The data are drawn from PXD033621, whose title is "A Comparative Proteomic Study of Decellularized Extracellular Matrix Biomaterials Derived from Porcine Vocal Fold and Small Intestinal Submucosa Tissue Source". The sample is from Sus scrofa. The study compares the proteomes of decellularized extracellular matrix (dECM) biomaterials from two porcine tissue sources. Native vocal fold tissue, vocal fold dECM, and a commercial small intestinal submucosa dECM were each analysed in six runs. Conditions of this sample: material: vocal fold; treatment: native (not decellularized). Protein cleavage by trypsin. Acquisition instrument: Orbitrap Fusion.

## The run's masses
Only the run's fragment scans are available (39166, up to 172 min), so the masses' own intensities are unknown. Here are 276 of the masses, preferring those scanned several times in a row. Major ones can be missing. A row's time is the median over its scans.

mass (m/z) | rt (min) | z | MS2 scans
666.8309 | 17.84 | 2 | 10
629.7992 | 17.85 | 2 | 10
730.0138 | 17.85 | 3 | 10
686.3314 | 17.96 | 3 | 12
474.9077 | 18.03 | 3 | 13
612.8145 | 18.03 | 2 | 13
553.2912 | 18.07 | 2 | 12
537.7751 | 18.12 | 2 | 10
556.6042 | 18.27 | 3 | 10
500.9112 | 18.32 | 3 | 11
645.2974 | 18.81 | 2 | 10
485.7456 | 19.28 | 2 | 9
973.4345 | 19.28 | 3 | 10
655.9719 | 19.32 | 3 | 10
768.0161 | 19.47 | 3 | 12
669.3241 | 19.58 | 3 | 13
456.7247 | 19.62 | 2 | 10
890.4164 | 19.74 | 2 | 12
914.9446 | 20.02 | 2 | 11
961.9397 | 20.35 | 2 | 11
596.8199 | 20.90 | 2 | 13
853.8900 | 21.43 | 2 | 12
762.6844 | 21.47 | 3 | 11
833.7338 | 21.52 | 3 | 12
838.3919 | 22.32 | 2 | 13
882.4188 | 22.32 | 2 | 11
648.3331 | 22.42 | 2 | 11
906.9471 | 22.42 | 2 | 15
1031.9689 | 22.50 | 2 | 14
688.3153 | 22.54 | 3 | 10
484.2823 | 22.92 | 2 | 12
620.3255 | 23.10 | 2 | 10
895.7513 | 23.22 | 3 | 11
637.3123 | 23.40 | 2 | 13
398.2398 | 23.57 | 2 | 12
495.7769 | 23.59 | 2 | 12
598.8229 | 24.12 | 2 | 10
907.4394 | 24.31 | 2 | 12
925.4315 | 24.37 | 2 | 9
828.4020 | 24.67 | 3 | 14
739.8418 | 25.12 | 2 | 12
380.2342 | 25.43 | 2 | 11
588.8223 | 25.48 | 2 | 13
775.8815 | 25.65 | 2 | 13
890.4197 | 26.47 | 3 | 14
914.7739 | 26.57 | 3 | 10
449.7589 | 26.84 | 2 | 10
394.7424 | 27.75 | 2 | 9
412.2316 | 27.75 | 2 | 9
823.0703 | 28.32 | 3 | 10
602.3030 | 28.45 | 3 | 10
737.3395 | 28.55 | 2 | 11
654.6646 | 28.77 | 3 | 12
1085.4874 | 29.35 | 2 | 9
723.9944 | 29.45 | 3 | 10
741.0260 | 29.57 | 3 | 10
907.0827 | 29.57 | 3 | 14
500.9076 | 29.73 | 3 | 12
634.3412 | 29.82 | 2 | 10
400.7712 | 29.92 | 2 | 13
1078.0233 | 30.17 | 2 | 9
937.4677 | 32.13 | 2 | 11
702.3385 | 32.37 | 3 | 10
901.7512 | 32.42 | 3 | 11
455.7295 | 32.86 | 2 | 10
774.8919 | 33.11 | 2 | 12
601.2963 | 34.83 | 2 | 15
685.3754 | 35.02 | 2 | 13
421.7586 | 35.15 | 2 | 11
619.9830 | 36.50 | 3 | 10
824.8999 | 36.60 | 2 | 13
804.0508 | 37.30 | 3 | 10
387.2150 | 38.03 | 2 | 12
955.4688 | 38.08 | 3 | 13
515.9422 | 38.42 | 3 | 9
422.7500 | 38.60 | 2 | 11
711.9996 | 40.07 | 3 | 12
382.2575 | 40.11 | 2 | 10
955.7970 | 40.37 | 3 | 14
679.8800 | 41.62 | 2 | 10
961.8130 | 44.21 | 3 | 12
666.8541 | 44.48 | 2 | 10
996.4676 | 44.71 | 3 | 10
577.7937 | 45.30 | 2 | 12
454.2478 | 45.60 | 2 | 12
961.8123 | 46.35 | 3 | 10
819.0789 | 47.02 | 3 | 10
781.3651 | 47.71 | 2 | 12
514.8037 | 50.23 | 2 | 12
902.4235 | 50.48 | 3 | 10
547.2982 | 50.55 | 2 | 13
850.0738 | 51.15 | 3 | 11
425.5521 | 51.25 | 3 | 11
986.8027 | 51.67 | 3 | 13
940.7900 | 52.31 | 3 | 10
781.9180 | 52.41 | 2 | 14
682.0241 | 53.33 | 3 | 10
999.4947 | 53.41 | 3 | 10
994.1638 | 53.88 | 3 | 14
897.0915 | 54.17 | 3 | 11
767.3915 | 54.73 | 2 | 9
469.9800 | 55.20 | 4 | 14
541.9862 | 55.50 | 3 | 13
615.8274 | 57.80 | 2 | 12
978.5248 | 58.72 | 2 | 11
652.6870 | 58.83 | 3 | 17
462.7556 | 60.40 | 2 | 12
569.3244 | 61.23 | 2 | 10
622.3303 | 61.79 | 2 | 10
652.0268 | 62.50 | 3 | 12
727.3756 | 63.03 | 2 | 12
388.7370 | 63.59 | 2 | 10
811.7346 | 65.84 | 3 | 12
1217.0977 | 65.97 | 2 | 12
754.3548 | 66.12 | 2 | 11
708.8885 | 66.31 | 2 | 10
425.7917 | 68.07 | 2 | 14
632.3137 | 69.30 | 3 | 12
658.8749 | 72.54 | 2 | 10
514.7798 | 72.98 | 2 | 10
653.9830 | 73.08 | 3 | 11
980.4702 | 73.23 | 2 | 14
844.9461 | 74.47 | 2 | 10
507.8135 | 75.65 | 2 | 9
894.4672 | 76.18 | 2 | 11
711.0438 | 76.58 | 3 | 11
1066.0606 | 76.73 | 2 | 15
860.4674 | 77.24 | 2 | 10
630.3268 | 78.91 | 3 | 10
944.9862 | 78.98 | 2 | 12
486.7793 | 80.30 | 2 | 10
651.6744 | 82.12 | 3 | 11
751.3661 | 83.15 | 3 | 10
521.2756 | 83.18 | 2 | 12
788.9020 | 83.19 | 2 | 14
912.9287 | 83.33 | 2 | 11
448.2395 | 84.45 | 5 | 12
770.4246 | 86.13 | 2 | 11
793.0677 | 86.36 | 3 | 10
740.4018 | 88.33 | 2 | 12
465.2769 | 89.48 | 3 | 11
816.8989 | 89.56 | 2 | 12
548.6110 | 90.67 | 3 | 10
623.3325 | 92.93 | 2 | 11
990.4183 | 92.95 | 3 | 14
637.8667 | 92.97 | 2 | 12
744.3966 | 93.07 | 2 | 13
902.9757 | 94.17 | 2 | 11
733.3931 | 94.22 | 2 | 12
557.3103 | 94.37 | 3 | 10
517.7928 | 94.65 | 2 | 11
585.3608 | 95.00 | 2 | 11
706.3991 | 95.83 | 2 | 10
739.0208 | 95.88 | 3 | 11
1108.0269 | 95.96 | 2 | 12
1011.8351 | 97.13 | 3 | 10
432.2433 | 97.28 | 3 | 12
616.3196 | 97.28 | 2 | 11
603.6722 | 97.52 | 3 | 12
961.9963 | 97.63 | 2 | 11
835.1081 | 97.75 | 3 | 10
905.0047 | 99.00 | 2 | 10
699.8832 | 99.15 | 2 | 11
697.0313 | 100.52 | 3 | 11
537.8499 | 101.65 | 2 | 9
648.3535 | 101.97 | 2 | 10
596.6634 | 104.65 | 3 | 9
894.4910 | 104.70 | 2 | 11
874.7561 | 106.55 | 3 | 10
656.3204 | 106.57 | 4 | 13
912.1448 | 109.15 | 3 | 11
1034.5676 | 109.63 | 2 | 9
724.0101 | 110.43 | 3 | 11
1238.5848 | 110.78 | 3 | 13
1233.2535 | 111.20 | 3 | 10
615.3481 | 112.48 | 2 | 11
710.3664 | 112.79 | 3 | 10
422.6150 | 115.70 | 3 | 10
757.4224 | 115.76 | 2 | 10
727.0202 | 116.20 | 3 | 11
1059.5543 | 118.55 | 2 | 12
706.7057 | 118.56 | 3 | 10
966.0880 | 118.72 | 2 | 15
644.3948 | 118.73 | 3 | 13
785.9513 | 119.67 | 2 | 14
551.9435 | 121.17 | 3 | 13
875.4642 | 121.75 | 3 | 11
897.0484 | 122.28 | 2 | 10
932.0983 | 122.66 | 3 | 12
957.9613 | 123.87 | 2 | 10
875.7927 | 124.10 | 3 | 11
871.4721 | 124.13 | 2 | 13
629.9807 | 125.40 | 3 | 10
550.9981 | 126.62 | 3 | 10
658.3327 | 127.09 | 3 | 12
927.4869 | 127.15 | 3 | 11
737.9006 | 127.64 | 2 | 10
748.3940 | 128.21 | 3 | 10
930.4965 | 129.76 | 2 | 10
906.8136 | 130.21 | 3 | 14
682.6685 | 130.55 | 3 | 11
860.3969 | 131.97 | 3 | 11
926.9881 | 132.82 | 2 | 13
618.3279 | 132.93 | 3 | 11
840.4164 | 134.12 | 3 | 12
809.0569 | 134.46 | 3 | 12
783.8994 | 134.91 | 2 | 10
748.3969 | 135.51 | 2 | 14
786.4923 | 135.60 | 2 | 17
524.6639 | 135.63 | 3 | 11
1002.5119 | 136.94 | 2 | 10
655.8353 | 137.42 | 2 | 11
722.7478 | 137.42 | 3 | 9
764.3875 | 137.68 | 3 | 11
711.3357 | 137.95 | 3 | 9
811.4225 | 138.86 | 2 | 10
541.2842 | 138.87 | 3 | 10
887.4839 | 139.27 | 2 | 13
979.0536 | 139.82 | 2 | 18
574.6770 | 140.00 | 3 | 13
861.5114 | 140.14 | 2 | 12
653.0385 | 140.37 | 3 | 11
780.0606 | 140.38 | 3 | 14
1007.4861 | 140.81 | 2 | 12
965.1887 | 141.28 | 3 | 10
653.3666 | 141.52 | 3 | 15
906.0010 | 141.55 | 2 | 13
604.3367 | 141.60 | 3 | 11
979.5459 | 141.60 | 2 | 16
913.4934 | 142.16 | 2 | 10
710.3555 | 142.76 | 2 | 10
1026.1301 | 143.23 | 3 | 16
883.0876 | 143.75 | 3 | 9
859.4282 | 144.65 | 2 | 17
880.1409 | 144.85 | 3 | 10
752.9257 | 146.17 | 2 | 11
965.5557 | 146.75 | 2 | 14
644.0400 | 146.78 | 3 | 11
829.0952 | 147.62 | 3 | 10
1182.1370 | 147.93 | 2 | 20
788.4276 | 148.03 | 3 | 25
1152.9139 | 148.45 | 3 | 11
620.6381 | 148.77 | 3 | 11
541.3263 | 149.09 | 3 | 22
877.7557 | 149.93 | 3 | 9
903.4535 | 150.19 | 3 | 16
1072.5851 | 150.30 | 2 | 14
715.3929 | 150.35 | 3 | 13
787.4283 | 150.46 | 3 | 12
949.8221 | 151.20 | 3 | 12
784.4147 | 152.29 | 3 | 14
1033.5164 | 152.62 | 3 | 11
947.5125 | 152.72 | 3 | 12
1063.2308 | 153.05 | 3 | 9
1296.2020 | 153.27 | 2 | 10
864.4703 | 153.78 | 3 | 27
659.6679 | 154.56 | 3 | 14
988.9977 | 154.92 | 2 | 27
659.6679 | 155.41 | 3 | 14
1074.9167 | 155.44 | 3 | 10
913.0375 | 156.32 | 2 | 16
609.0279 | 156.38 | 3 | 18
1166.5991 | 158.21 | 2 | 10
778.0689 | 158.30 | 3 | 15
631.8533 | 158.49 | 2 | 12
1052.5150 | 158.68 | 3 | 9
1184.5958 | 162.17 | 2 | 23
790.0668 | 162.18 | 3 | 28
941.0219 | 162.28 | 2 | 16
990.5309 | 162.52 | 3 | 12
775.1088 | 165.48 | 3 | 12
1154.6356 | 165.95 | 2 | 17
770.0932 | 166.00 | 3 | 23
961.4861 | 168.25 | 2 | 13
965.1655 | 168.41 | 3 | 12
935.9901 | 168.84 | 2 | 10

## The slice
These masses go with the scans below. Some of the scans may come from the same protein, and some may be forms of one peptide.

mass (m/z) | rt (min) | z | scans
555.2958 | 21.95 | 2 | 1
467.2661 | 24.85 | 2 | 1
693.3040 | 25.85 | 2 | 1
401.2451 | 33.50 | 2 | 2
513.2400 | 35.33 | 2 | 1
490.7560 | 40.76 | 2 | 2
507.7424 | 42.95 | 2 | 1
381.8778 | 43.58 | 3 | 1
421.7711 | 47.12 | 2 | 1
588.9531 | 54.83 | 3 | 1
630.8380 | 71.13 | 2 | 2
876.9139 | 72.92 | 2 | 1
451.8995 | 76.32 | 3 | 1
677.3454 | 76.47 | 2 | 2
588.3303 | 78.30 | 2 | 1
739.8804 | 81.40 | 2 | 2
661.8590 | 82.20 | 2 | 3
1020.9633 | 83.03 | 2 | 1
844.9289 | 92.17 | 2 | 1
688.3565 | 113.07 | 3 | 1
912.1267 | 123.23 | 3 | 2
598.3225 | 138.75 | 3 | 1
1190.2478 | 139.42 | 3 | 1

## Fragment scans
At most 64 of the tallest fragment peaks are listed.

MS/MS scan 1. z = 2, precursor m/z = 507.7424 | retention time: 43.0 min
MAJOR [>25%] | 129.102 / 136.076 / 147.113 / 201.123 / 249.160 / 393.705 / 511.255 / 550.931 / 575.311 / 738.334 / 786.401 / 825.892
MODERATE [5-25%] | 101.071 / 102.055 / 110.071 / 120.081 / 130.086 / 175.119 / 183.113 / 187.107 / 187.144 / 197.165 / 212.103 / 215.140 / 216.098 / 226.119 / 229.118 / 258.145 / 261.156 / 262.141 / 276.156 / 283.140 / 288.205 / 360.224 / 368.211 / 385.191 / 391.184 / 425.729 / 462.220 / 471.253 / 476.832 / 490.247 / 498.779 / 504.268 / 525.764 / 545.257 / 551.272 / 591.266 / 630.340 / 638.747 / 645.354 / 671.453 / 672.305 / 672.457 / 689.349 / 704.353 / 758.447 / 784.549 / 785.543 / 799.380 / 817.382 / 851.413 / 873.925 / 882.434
Marked peaks: 147.113 y1, 262.141 y2, 391.184 y3, 462.220 y4, 591.266 y5, 738.334 y6, 851.413 y7, 129.102 y1-H2O, 130.086 y1-NH3, 249.160 a2, 102.055 imm. E, 120.081 imm. F, 136.076 imm. Y
Interpretation: YIFEAEDK (very high, 99%)
Source protein: Titin (A0A480SN35)

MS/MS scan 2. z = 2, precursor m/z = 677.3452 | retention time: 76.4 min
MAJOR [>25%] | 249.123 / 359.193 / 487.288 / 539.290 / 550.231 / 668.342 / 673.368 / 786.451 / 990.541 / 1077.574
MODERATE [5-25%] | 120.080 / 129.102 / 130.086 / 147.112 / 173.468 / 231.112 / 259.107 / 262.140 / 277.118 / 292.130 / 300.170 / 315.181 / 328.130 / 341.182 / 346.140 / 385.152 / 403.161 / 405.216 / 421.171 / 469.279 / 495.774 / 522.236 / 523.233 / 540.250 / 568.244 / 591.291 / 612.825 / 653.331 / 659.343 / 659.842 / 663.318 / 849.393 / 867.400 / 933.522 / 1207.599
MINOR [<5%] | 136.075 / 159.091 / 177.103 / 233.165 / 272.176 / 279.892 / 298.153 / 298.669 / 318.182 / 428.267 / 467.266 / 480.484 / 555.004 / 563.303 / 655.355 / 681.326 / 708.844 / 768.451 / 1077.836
Marked peaks: 147.112 y1, 262.140 y2, 359.193 y3, 487.288 y4, 673.368 y5, 786.451 y6, 933.522 y7, 467.266 y7++, 990.541 y8, 495.774 y8++, 1077.574 y9, 539.290 y9++, 612.825 y10++, 277.118 b2, 421.171 b4, 568.244 b5, 681.326 b6, 867.400 b7, 129.102 y1-H2O, 130.086 y1-NH3, 341.182 y3-H2O, 469.279 y4-H2O, 655.355 y5-H2O, 259.107 b2-H2O, 346.140 b3-H2O, 403.161 b4-H2O, 550.231 b5-H2O, 663.318 b6-H2O, 849.393 b7-H2O, 249.123 a2, 653.331 a6, 668.342 p-H2O++, 272.176 int. LW-CO, 292.130 int. FSG, 300.170 int. LW, 315.181 int. WK, 318.182 int. GFL, 405.216 int. SGFL, 428.267 int. LWK, 120.080 imm. F, 159.091 imm. W
Interpretation: EFSGFLWKPDK (very high, 99%)
Source protein: Secretoglobin family 1D member 1 (SCGB1D1, A0A8D1PRN8)

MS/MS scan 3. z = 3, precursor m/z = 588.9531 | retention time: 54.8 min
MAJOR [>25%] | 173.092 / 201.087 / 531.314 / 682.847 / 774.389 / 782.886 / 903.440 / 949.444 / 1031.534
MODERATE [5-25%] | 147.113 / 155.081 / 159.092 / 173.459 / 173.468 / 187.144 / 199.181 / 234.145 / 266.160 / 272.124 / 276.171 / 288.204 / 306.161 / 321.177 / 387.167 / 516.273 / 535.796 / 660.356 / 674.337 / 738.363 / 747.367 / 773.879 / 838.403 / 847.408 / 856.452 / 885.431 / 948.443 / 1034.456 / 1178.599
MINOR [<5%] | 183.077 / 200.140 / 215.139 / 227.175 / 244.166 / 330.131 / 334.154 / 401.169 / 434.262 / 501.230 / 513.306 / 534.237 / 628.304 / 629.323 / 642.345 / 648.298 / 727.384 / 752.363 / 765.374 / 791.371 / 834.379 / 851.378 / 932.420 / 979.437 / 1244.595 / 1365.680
Marked peaks: 147.113 y1, 234.145 y2, 321.177 y3, 434.262 y4, 531.314 y5, 266.160 y5++, 660.356 y6, 903.440 y8, 1031.534 y9, 516.273 y9++, 1178.599 y10, 682.847 y11++, 747.367 y12++, 782.886 y13++, 847.408 y14++, 201.087 b2, 272.124 b3, 401.169 b4, 513.306 y5-H2O, 642.345 y6-H2O, 885.431 y8-H2O, 674.337 y11-NH3++, 738.363 y12-H2O++, 773.879 y13-H2O++, 838.403 y14-H2O++, 183.077 b2-H2O, 173.092 a2, 276.171 int. FK, 306.161 int. WF-CO, 330.131 int. EAE, 334.154 int. WF, 387.167 int. AEW, 501.230 int. KENE, 534.237 int. AEWF, 159.092 imm. W
Interpretation: AEAEWFKENEPLSSK (very high, 99%)
Source protein: Titin (A0A480SN35)

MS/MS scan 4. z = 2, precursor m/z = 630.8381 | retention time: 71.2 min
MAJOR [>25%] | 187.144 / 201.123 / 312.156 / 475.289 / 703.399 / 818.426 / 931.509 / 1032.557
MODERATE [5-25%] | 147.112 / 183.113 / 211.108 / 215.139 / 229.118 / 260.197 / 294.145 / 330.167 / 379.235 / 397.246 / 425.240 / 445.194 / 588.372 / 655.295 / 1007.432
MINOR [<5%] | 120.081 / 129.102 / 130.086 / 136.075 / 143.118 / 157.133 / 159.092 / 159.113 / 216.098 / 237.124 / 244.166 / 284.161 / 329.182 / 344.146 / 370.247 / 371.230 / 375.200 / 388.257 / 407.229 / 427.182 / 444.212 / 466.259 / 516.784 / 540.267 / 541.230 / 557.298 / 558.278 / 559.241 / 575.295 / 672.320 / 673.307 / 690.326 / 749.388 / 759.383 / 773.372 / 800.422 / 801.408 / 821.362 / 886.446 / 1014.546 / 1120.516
Marked peaks: 147.112 y1, 260.197 y2, 388.257 y3, 475.289 y4, 588.372 y5, 703.399 y6, 818.426 y7, 931.509 y8, 466.259 y8++, 1032.557 y9, 516.784 y9++, 229.118 b2, 330.167 b3, 558.278 b5, 673.307 b6, 129.102 y1-H2O, 130.086 y1-NH3, 370.247 y3-H2O, 371.230 y3-NH3, 800.422 y7-H2O, 1014.546 y9-H2O, 211.108 b2-H2O, 312.156 b3-H2O, 425.240 b4-H2O, 540.267 b5-H2O, 655.295 b6-H2O, 201.123 a2, 187.144 int. TL-CO, 215.139 int. TL, 216.098 int. SQ, 329.182 int. ISQ, 344.146 int. LDD, 444.212 int. DISQ, 445.194 int. TLDD
Interpretation: EVTLDDISQIK (very high, 99%)
Source protein: Titin (A0A480SN35)

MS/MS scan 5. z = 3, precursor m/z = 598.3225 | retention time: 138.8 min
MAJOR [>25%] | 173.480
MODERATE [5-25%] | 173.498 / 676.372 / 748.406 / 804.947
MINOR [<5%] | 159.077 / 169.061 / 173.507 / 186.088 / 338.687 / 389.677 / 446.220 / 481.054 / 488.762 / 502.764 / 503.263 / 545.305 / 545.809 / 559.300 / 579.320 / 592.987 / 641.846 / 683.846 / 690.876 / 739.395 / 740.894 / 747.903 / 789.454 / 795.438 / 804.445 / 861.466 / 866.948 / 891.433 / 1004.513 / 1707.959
Marked peaks: 579.320 y5, 676.372 y6, 338.687 y6++, 789.454 y7, 690.876 y12++, 747.903 y13++, 804.445 y14++, 861.466 y15++, 186.088 b2, 891.433 b8, 1004.513 b9, 739.395 y13-NH3++, 795.438 y14-H2O++, 169.061 b2-NH3, 748.406 y13++ iso1, 804.947 y14++ iso1
Interpretation: ANINVLDLIIPPSFTK plus a calcium ion in place of two protons (+37.947 Da), site not determined (high, 90%)
Source protein: Titin (A0A480SN35)

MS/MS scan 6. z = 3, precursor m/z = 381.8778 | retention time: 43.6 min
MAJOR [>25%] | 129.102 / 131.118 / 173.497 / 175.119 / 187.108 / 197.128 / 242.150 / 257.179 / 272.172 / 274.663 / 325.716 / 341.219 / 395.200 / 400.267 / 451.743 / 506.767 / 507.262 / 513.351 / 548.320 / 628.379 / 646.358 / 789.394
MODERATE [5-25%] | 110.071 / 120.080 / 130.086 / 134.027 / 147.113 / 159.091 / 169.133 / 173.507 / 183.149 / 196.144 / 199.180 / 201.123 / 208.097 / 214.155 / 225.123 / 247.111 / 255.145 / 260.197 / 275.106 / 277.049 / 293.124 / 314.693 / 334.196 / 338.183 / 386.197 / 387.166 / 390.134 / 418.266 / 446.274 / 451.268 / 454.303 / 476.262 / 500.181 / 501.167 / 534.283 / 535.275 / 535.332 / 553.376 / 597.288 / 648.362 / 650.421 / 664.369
Marked peaks: 175.119 y1, 272.172 y2, 400.267 y3, 513.351 y4, 257.179 y4++, 628.379 y5, 314.693 y5++, 789.394 y6, 395.200 y6++, 451.743 y7++, 242.150 b2, 255.145 y2-NH3, 386.197 y6-H2O++, 506.767 y8-H2O++, 507.262 y8-NH3++, 225.123 b2-NH3, 214.155 a2, 247.111 int. IC(cm)-CO, 275.106 int. IC(cm), 277.049 int. C(cm)D, 390.134 int. IC(cm)D
Interpretation: LQIC(cm)DIKPR (very high, 99%)
Source protein: Titin (A0A480SN35)

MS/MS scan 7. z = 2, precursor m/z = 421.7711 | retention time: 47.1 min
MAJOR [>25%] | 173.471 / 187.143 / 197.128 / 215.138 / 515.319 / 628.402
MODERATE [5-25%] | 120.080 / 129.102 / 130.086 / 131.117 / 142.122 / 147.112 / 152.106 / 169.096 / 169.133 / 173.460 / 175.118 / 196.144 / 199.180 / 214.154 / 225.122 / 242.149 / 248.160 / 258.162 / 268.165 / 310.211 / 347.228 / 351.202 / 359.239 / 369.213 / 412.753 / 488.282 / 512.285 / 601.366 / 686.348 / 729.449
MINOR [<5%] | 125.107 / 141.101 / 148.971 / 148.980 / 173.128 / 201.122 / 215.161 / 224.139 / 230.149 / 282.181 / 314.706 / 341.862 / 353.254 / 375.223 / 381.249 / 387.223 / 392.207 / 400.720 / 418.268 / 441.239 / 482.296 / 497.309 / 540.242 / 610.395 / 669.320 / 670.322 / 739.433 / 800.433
Marked peaks: 147.112 y1, 248.160 y2, 347.228 y3, 418.268 y4, 515.319 y5, 258.162 y5++, 628.402 y6, 314.706 y6++, 729.449 y7, 215.138 b2, 129.102 y1-H2O, 130.086 y1-NH3, 230.149 y2-H2O, 201.122 y4-NH3++, 497.309 y5-H2O, 610.395 y6-H2O, 197.128 b2-H2O, 310.211 b3-H2O, 187.143 a2, 141.101 int. PA-CO, 169.096 int. PA, 268.165 int. PAV, 282.181 int. IPA, 369.213 int. PAVT, 381.249 int. IPAV
Interpretation: LTIPAVTK (very high, 99%)
Source protein: a variant or close relative of Titin (A0A480SN35)

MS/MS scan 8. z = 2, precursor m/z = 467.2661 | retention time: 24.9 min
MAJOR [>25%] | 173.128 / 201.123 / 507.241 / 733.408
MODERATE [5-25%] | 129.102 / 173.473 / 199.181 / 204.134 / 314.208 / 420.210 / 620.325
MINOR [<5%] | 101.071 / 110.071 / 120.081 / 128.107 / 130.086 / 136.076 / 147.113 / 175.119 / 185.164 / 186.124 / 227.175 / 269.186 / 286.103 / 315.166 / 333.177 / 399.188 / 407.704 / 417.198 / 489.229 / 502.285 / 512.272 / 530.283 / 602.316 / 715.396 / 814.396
Marked peaks: 147.113 y1, 204.134 y2, 333.177 y3, 420.210 y4, 507.241 y5, 620.325 y6, 733.408 y7, 201.123 b2, 314.208 b3, 129.102 y1-H2O, 130.086 y1-NH3, 186.124 y2-H2O, 315.166 y3-H2O, 489.229 y5-H2O, 602.316 y6-H2O, 715.396 y7-H2O, 173.128 a2, 199.181 int. LI-CO, 227.175 int. LI, 417.198 int. ISSE
Interpretation: TVLISSEGK (very high, 99%)
Source protein: Titin (A0A480SN35)

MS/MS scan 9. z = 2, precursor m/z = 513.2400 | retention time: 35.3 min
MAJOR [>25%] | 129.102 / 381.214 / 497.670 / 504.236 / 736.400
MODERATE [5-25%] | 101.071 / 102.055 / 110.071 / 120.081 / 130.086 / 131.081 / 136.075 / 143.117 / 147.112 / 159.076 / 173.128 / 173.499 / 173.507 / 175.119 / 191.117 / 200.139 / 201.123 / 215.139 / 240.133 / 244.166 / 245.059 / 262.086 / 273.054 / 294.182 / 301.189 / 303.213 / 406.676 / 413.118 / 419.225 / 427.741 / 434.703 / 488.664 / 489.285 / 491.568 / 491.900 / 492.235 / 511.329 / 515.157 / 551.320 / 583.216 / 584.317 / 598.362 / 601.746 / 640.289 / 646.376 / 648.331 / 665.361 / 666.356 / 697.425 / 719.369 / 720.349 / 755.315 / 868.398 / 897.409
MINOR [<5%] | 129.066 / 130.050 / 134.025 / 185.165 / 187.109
Marked peaks: 147.112 y1, 294.182 y2, 381.214 y3, 551.320 y5, 665.361 y6, 736.400 y7, 897.409 y8, 129.102 y1-H2O, 130.086 y1-NH3, 648.331 y6-NH3, 719.369 y7-NH3, 273.054 b2-NH3, 515.157 b5-NH3, 101.071 a1, 262.086 a2, 504.236 p-H2O++, 173.128 int. IS-CO, 201.123 int. IS, 120.081 imm. F
Interpretation: QC(cm)ANGISFK (very high, 99%)
Source protein: Secretoglobin family 1D member 1 (SCGB1D1, A0A8D1PRN8)

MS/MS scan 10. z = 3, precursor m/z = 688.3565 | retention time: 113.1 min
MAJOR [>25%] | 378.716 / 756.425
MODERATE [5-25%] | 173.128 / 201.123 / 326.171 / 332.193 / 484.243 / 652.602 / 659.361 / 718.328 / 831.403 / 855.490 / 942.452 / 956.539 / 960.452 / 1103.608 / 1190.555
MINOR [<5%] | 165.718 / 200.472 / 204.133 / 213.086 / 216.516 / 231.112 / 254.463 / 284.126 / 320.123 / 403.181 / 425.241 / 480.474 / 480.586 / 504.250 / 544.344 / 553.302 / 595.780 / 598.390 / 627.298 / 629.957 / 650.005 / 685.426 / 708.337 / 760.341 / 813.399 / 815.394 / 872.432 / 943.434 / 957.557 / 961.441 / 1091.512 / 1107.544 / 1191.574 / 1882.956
Marked peaks: 204.133 y2, 332.193 y3, 544.344 y5, 756.425 y7, 378.716 y7++, 855.490 y8, 956.539 y9, 1103.608 y10, 201.123 b2, 403.181 b4, 718.328 b7, 831.403 b8, 960.452 b9, 484.243 b5-H2O, 813.399 b8-H2O, 942.452 b9-H2O, 1190.555 b11-H2O, 173.128 a2, 213.086 int. PD, 326.171 int. PDL, 425.241 int. VPDL
Interpretation: VTDSVTDLEFTVPDLVQGK (very high, 99%)
Source protein: Titin (A0A480SN35)

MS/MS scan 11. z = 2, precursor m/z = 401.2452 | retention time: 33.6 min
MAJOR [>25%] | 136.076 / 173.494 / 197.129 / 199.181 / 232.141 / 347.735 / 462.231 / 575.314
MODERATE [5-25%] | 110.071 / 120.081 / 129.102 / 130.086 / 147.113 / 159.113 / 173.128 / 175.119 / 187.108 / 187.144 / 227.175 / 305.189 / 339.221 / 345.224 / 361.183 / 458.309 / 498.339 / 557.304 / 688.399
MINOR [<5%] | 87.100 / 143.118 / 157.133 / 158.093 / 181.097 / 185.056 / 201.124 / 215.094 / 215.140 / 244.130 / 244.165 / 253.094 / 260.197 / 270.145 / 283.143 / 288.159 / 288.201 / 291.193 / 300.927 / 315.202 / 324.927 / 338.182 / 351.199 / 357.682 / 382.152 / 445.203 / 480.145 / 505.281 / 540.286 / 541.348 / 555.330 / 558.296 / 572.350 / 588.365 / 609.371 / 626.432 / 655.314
Marked peaks: 175.119 y1, 232.141 y2, 361.183 y3, 462.231 y4, 575.314 y5, 288.159 y5++, 688.399 y6, 227.175 b2, 158.093 y1-NH3, 445.203 y4-NH3, 557.304 y5-H2O, 199.181 a2, 187.144 int. LT-CO, 197.129 int. LT-H2O, 215.140 int. LT
Interpretation: LILTEGR (very high, 98%)
Source protein: Titin (A0A480SN35)

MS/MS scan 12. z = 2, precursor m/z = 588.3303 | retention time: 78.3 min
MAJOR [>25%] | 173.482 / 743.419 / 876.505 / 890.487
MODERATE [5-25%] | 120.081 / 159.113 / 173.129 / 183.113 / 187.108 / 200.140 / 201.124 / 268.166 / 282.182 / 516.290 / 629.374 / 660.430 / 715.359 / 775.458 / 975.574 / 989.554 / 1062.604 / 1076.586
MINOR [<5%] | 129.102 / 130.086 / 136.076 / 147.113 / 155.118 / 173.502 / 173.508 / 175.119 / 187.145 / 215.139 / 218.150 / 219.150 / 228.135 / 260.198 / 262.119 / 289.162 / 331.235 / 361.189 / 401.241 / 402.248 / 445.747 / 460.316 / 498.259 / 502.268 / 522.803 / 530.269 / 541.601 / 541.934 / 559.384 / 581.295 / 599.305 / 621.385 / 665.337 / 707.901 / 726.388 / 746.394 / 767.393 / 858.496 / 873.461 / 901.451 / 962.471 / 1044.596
Marked peaks: 175.119 y1, 289.162 y2, 402.248 y3, 516.290 y4, 629.374 y5, 743.419 y6, 890.487 y7, 445.747 y7++, 989.554 y8, 1076.586 y9, 187.108 b2, 726.388 y6-NH3, 873.461 y7-NH3, 268.166 b3-H2O, 159.113 a2, 361.189 int. VFN, 120.081 imm. F
Interpretation: VSVFNLNINR (very high, 99%)
Source protein: Titin (A0A480SN35)

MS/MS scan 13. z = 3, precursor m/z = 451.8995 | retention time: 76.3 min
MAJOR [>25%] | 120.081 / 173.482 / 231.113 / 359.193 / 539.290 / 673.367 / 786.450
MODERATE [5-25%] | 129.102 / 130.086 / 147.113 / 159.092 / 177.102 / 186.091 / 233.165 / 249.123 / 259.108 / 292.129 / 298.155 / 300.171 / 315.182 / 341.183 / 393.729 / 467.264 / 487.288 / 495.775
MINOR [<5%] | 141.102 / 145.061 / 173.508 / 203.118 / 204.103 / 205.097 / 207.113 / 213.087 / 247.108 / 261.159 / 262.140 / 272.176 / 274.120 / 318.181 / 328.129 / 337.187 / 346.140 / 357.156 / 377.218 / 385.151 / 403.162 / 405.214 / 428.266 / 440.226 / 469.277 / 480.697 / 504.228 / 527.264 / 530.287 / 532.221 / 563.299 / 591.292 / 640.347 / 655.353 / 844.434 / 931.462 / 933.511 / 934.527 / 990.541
Same neutral mass as scan 2, in a different charge state and at about the same time. Recurring here: that scan's y4, y5, y6, y7, y7++, y8, y8++ and y9++.
Marked peaks: 147.113 y1, 262.140 y2, 359.193 y3, 487.288 y4, 673.367 y5, 337.187 y5++, 786.450 y6, 393.729 y6++, 933.511 y7, 467.264 y7++, 990.541 y8, 495.775 y8++, 539.290 y9++, 129.102 y1-H2O, 130.086 y1-NH3, 341.183 y3-H2O, 469.277 y4-H2O, 655.353 y5-H2O, 530.287 y9-H2O++, 259.108 b2-H2O, 346.140 b3-H2O, 403.162 b4-H2O, 249.123 a2, 145.061 int. SG, 177.102 int. GF-CO, 205.097 int. GF, 213.087 int. PD, 233.165 int. FL-CO, 261.159 int. FL, 272.176 int. LW-CO, 274.120 int. FSG-H2O, 292.129 int. FSG, 300.171 int. LW, 315.182 int. WK, 318.181 int. GFL, 405.214 int. SGFL, 428.266 int. LWK, 527.264 int. WKPD, 120.081 imm. F, 159.092 imm. W
Interpretation: EFSGFLWKPDK (very high, 99%)
Source protein: Secretoglobin family 1D member 1 (SCGB1D1, A0A8D1PRN8)

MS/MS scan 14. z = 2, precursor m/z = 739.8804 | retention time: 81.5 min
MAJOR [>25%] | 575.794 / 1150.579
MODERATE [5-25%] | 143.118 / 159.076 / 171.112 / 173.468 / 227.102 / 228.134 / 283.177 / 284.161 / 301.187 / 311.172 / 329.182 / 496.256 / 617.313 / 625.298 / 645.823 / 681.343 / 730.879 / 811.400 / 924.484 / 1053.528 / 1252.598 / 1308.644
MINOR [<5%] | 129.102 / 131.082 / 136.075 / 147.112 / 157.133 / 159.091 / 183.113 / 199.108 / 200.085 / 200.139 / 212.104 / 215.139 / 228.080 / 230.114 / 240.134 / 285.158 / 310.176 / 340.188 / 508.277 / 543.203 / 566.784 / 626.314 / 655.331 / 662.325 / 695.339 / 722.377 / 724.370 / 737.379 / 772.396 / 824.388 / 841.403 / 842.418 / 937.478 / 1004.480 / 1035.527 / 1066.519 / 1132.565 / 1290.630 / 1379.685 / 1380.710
Marked peaks: 147.112 y1, 310.176 y2, 496.256 y3, 625.298 y4, 724.370 y5, 811.400 y6, 924.484 y7, 1053.528 y8, 1150.579 y9, 575.794 y9++, 626.314 y10++, 1308.644 y11, 1379.685 y12, 171.112 b2, 228.134 b3, 329.182 b4, 129.102 y1-H2O, 1132.565 y9-H2O, 566.784 y9-H2O++, 617.313 y10-H2O++, 1290.630 y11-H2O, 645.823 y11-H2O++, 681.343 y12-H2O++, 311.172 b4-H2O, 737.379 b8-H2O, 143.118 a2, 200.139 a3, 301.187 a4, 730.879 p-H2O++, 131.082 int. GT-CO, 159.076 int. GT, 199.108 int. TP, 212.104 int. AGT-H2O, 227.102 int. PE, 230.114 int. AGT, 340.188 int. PEL, 655.331 int. PELSVE, 136.075 imm. Y, 159.091 imm. W
Interpretation: VAGTPELSVEWYK (very high, 99%)
Source protein: Titin (A0A480SN35)

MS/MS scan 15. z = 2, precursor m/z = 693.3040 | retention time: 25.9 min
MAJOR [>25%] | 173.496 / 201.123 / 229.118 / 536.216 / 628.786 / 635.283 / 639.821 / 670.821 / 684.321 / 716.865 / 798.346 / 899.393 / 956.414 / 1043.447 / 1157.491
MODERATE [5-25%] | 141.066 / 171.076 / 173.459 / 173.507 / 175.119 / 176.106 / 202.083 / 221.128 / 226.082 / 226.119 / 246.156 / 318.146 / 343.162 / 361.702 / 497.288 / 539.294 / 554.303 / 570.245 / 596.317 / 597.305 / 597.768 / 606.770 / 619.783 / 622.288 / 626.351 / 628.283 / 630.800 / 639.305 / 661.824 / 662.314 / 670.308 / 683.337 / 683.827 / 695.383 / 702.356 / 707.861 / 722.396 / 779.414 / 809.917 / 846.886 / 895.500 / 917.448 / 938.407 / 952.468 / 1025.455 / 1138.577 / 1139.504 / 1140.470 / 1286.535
Marked peaks: 175.119 y1, 246.156 y2, 536.216 y4, 635.283 y5, 798.346 y6, 899.393 y7, 956.414 y8, 1043.447 y9, 1157.491 y10, 1286.535 y11, 229.118 b2, 343.162 b3, 938.407 y8-H2O, 201.123 a2, 202.083 int. NS
Interpretation: VENSGTYVC(cm)EAR (very high, 99%)
Source protein: Titin (A0A480SN35)

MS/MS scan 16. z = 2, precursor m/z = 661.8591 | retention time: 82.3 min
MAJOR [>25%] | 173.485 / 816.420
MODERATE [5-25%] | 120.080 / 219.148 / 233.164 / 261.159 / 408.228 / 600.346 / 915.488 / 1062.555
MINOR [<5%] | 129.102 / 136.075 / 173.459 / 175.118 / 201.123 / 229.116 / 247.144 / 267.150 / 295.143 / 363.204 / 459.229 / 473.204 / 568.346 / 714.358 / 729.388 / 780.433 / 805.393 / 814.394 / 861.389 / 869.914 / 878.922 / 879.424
Marked peaks: 175.118 y1, 600.346 y5, 729.388 y6, 816.420 y7, 915.488 y8, 1062.555 y9, 261.159 b2, 408.228 b3, 233.164 a2, 201.123 int. SI, 219.148 int. FV-CO, 247.144 int. FV, 267.150 int. FF-CO, 295.143 int. FF, 120.080 imm. F
Interpretation: LFFVSEPQSIR (very high, 99%)
Source protein: Titin (A0A480SN35)

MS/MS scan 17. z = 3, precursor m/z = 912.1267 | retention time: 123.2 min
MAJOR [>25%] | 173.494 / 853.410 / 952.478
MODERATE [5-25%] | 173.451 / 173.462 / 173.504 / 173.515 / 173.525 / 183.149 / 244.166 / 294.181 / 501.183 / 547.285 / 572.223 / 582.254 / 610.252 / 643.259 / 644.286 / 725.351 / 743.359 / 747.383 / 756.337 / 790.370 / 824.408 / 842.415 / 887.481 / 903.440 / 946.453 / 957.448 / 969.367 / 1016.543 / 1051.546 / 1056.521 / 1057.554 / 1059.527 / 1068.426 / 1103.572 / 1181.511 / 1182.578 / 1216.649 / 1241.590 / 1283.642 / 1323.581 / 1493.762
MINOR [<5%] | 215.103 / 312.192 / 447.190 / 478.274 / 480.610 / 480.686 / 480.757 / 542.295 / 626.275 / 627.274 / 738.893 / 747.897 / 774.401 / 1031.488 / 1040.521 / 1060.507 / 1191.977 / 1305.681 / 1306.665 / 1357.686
Marked peaks: 244.166 y2, 478.274 y4, 853.410 y7, 952.478 y8, 1051.546 y9, 1182.578 y10, 1283.642 y11, 1493.762 y13, 747.383 y13++, 644.286 b6, 743.359 b7, 842.415 b8, 957.448 b9, 1056.521 b10, 1241.590 b12, 626.275 b6-H2O, 627.274 b6-NH3, 725.351 b7-H2O, 824.408 b8-H2O, 294.181 int. PLT-H2O, 312.192 int. PLT, 447.190 int. PYDA, 610.252 int. PYDAY
Interpretation: TADQDLVVDVGQPLTMVVPYDAYPK (very high, 99%)
Source protein: Titin (A0A480SN35)

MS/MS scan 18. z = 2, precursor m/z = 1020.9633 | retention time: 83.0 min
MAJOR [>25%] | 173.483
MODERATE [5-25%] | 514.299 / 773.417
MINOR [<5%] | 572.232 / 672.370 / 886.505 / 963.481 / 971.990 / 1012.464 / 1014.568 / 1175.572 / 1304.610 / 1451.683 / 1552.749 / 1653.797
Marked peaks: 514.299 y4, 672.370 y6, 773.417 y7, 886.505 y8, 1014.568 y9, 1175.572 y10, 1304.610 y11, 1451.683 y12, 1552.749 y13, 1653.797 y14, 572.232 b6-H2O, 1012.464 p-NH3++
Interpretation: N(deam)GQSTTFEC(cm)QITGTPEIR (high, 85%)
Source protein: Titin (A0A480SN35)

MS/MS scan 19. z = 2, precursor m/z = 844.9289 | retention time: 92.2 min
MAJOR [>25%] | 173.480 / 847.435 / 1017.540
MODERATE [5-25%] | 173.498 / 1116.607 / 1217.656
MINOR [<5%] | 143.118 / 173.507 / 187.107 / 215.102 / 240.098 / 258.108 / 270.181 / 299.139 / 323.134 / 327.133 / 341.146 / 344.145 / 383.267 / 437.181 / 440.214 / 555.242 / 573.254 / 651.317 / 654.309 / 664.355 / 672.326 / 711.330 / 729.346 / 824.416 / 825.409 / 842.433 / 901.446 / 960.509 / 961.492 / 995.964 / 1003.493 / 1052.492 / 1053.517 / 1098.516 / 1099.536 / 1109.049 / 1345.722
Marked peaks: 437.181 y3, 651.317 y5, 847.435 y7, 960.509 y8, 1017.540 y9, 1116.607 y10, 1217.656 y11, 1345.722 y12, 215.102 b2, 344.145 b3, 573.254 b5, 672.326 b6, 729.346 b7, 842.433 b8, 664.355 y12-H2O++, 555.242 b5-H2O, 654.309 b6-H2O, 711.330 b7-H2O, 824.416 b8-H2O, 825.409 b8-NH3, 187.107 a2, 240.098 int. EQ-H2O, 258.108 int. EQ, 270.181 int. VGL
Interpretation: DVEQTVGLPVTLTC(cm)R (very high, 99%)
Source protein: Titin (A0A480SN35)

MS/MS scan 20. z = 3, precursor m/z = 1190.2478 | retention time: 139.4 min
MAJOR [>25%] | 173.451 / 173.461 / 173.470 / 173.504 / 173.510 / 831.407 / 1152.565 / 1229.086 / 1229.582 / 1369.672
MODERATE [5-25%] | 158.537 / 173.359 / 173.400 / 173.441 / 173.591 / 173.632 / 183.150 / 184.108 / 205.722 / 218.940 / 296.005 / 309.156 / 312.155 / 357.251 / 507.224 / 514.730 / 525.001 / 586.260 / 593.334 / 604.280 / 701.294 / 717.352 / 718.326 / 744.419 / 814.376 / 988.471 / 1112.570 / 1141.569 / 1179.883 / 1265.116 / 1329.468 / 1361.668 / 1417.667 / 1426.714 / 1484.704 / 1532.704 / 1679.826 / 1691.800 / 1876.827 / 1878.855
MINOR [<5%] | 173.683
Marked peaks: 357.251 y3, 744.419 y7, 1141.569 y10, 1417.667 y12, 1532.704 y13, 1876.827 y17, 988.471 y18++, 1229.086 y23++, 1369.672 y26++, 309.156 b3, 718.326 b6, 831.407 b7, 1112.570 b10, 586.260 b5-NH3, 701.294 b6-NH3, 814.376 b7-NH3, 184.108 a2, 312.155 int. PVD, 507.224 int. PFFD, 604.280 int. PPFFD, 1229.582 y23++ iso1
Interpretation: NPPFFDIPLAPVDAVVGESADFEC(cm)HVTGTQPIK (high, 90%)
Source protein: Titin (A0A480SN35)

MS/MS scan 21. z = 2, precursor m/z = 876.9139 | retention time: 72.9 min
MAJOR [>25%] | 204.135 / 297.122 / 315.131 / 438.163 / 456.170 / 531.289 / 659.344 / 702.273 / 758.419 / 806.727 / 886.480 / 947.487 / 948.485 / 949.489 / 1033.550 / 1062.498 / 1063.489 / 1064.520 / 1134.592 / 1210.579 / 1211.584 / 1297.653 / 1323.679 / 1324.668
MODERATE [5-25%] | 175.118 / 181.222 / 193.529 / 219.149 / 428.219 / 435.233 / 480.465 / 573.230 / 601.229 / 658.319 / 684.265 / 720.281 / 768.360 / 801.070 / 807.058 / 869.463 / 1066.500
Marked peaks: 204.135 y2, 531.289 y5, 659.344 y6, 758.419 y7, 886.480 y8, 1033.550 y9, 1134.592 y10, 1297.653 y11, 456.170 b5, 720.281 b7, 869.463 y8-NH3, 435.233 y8-NH3++, 438.163 b5-H2O, 601.229 b6-H2O, 702.273 b7-H2O
Interpretation: (pyro)-QDAGTYTFQVQNNVGK (very high, 99%)
Source protein: Titin (A0A480SN35)

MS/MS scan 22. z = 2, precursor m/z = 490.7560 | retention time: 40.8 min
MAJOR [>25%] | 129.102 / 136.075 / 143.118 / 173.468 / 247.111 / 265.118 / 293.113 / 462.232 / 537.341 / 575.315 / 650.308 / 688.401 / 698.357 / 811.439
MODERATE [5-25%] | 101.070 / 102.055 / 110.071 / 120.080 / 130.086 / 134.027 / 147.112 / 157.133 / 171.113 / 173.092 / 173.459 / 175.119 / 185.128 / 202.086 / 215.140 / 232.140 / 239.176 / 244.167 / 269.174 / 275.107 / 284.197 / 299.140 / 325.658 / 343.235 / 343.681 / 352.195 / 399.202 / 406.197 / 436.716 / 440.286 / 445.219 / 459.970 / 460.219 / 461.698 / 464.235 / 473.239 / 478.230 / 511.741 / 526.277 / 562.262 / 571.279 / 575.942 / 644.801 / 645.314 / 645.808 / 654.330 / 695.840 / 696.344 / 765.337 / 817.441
Marked peaks: 175.119 y1, 232.140 y2, 462.232 y4, 575.315 y5, 688.401 y6, 817.441 y7, 293.113 b2, 406.197 b3, 265.118 a2, 102.055 imm. E, 136.075 imm. Y
Interpretation: YEILTEGR (very high, 99%)
Source protein: Titin (A0A480SN35)

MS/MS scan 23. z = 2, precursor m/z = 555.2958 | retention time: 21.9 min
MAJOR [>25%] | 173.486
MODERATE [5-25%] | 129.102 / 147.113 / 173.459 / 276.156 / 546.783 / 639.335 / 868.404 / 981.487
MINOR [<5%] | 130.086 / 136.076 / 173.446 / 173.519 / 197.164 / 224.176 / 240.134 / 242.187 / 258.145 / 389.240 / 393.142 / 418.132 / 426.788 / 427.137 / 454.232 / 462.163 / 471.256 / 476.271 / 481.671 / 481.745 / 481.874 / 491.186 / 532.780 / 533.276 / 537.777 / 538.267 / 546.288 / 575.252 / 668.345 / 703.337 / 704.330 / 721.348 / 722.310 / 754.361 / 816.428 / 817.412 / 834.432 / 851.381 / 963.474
Marked peaks: 147.113 y1, 276.156 y2, 389.240 y3, 476.271 y4, 639.335 y5, 754.361 y6, 868.404 y7, 981.487 y8, 242.187 b2, 471.256 b4, 721.348 b6, 834.432 b7, 963.474 b8, 129.102 y1-H2O, 130.086 y1-NH3, 258.145 y2-H2O, 851.381 y7-NH3, 224.176 b2-H2O, 454.232 b4-NH3, 703.337 b6-H2O, 704.330 b6-NH3, 816.428 b7-H2O, 817.412 b7-NH3, 546.288 p-H2O++, 546.783 p-NH3++, 393.142 int. NDY, 136.076 imm. Y
Interpretation: KLNDYSIEK (very high, 99%)
Source protein: Titin (A0A480SN35)

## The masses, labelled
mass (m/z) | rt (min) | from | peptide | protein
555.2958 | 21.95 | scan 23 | KLNDYSIEK | Titin (A0A480SN35)
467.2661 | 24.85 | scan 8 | TVLISSEGK | Titin (A0A480SN35)
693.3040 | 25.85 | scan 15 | VENSGTYVC(cm)EAR | Titin (A0A480SN35)
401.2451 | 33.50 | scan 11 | LILTEGR | Titin (A0A480SN35)
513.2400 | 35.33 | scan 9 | QC(cm)ANGISFK | SCGB1D1
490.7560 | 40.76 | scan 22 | YEILTEGR | Titin (A0A480SN35)
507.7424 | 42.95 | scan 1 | YIFEAEDK | Titin (A0A480SN35)
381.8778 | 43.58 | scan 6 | LQIC(cm)DIKPR | Titin (A0A480SN35)
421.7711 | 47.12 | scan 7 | LTIPAVTK | a variant or close relative of Titin (A0A480SN35)
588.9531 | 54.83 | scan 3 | AEAEWFKENEPLSSK | Titin (A0A480SN35)
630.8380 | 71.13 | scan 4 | EVTLDDISQIK | Titin (A0A480SN35)
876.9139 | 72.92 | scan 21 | (pyro)-QDAGTYTFQVQNNVGK | Titin (A0A480SN35)
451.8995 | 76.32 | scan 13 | EFSGFLWKPDK | SCGB1D1
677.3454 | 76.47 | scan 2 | EFSGFLWKPDK | SCGB1D1
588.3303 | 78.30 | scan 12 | VSVFNLNINR | Titin (A0A480SN35)
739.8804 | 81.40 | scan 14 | VAGTPELSVEWYK | Titin (A0A480SN35)
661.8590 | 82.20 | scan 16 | LFFVSEPQSIR | Titin (A0A480SN35)
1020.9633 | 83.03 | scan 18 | N(deam)GQSTTFEC(cm)QITGTPEIR | Titin (A0A480SN35)
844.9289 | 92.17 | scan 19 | DVEQTVGLPVTLTC(cm)R | Titin (A0A480SN35)
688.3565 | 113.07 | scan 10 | VTDSVTDLEFTVPDLVQGK | Titin (A0A480SN35)
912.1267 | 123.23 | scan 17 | TADQDLVVDVGQPLTMVVPYDAYPK | Titin (A0A480SN35)
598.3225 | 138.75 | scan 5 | ANINVLDLIIPPSFTK with a calcium ion in place of two protons (+37.947 Da) (unlocalised) | Titin (A0A480SN35)
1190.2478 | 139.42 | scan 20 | NPPFFDIPLAPVDAVVGESADFEC(cm)HVTGTQPIK | Titin (A0A480SN35)

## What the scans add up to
- Scans 1, 3, 4, 5, 6, 7, 8, 10, 11, 12, 14, 15, 16, 17, 18, 19, 20, 21, 22 and 23: 20 peptides of Titin (A0A480SN35) or of its close relatives.
- Scans 2, 9 and 13: 2 peptides of Secretoglobin family 1D member 1 (SCGB1D1, A0A8D1PRN8). These scans cover residues 30-40 and 64-72 of its 111 residues.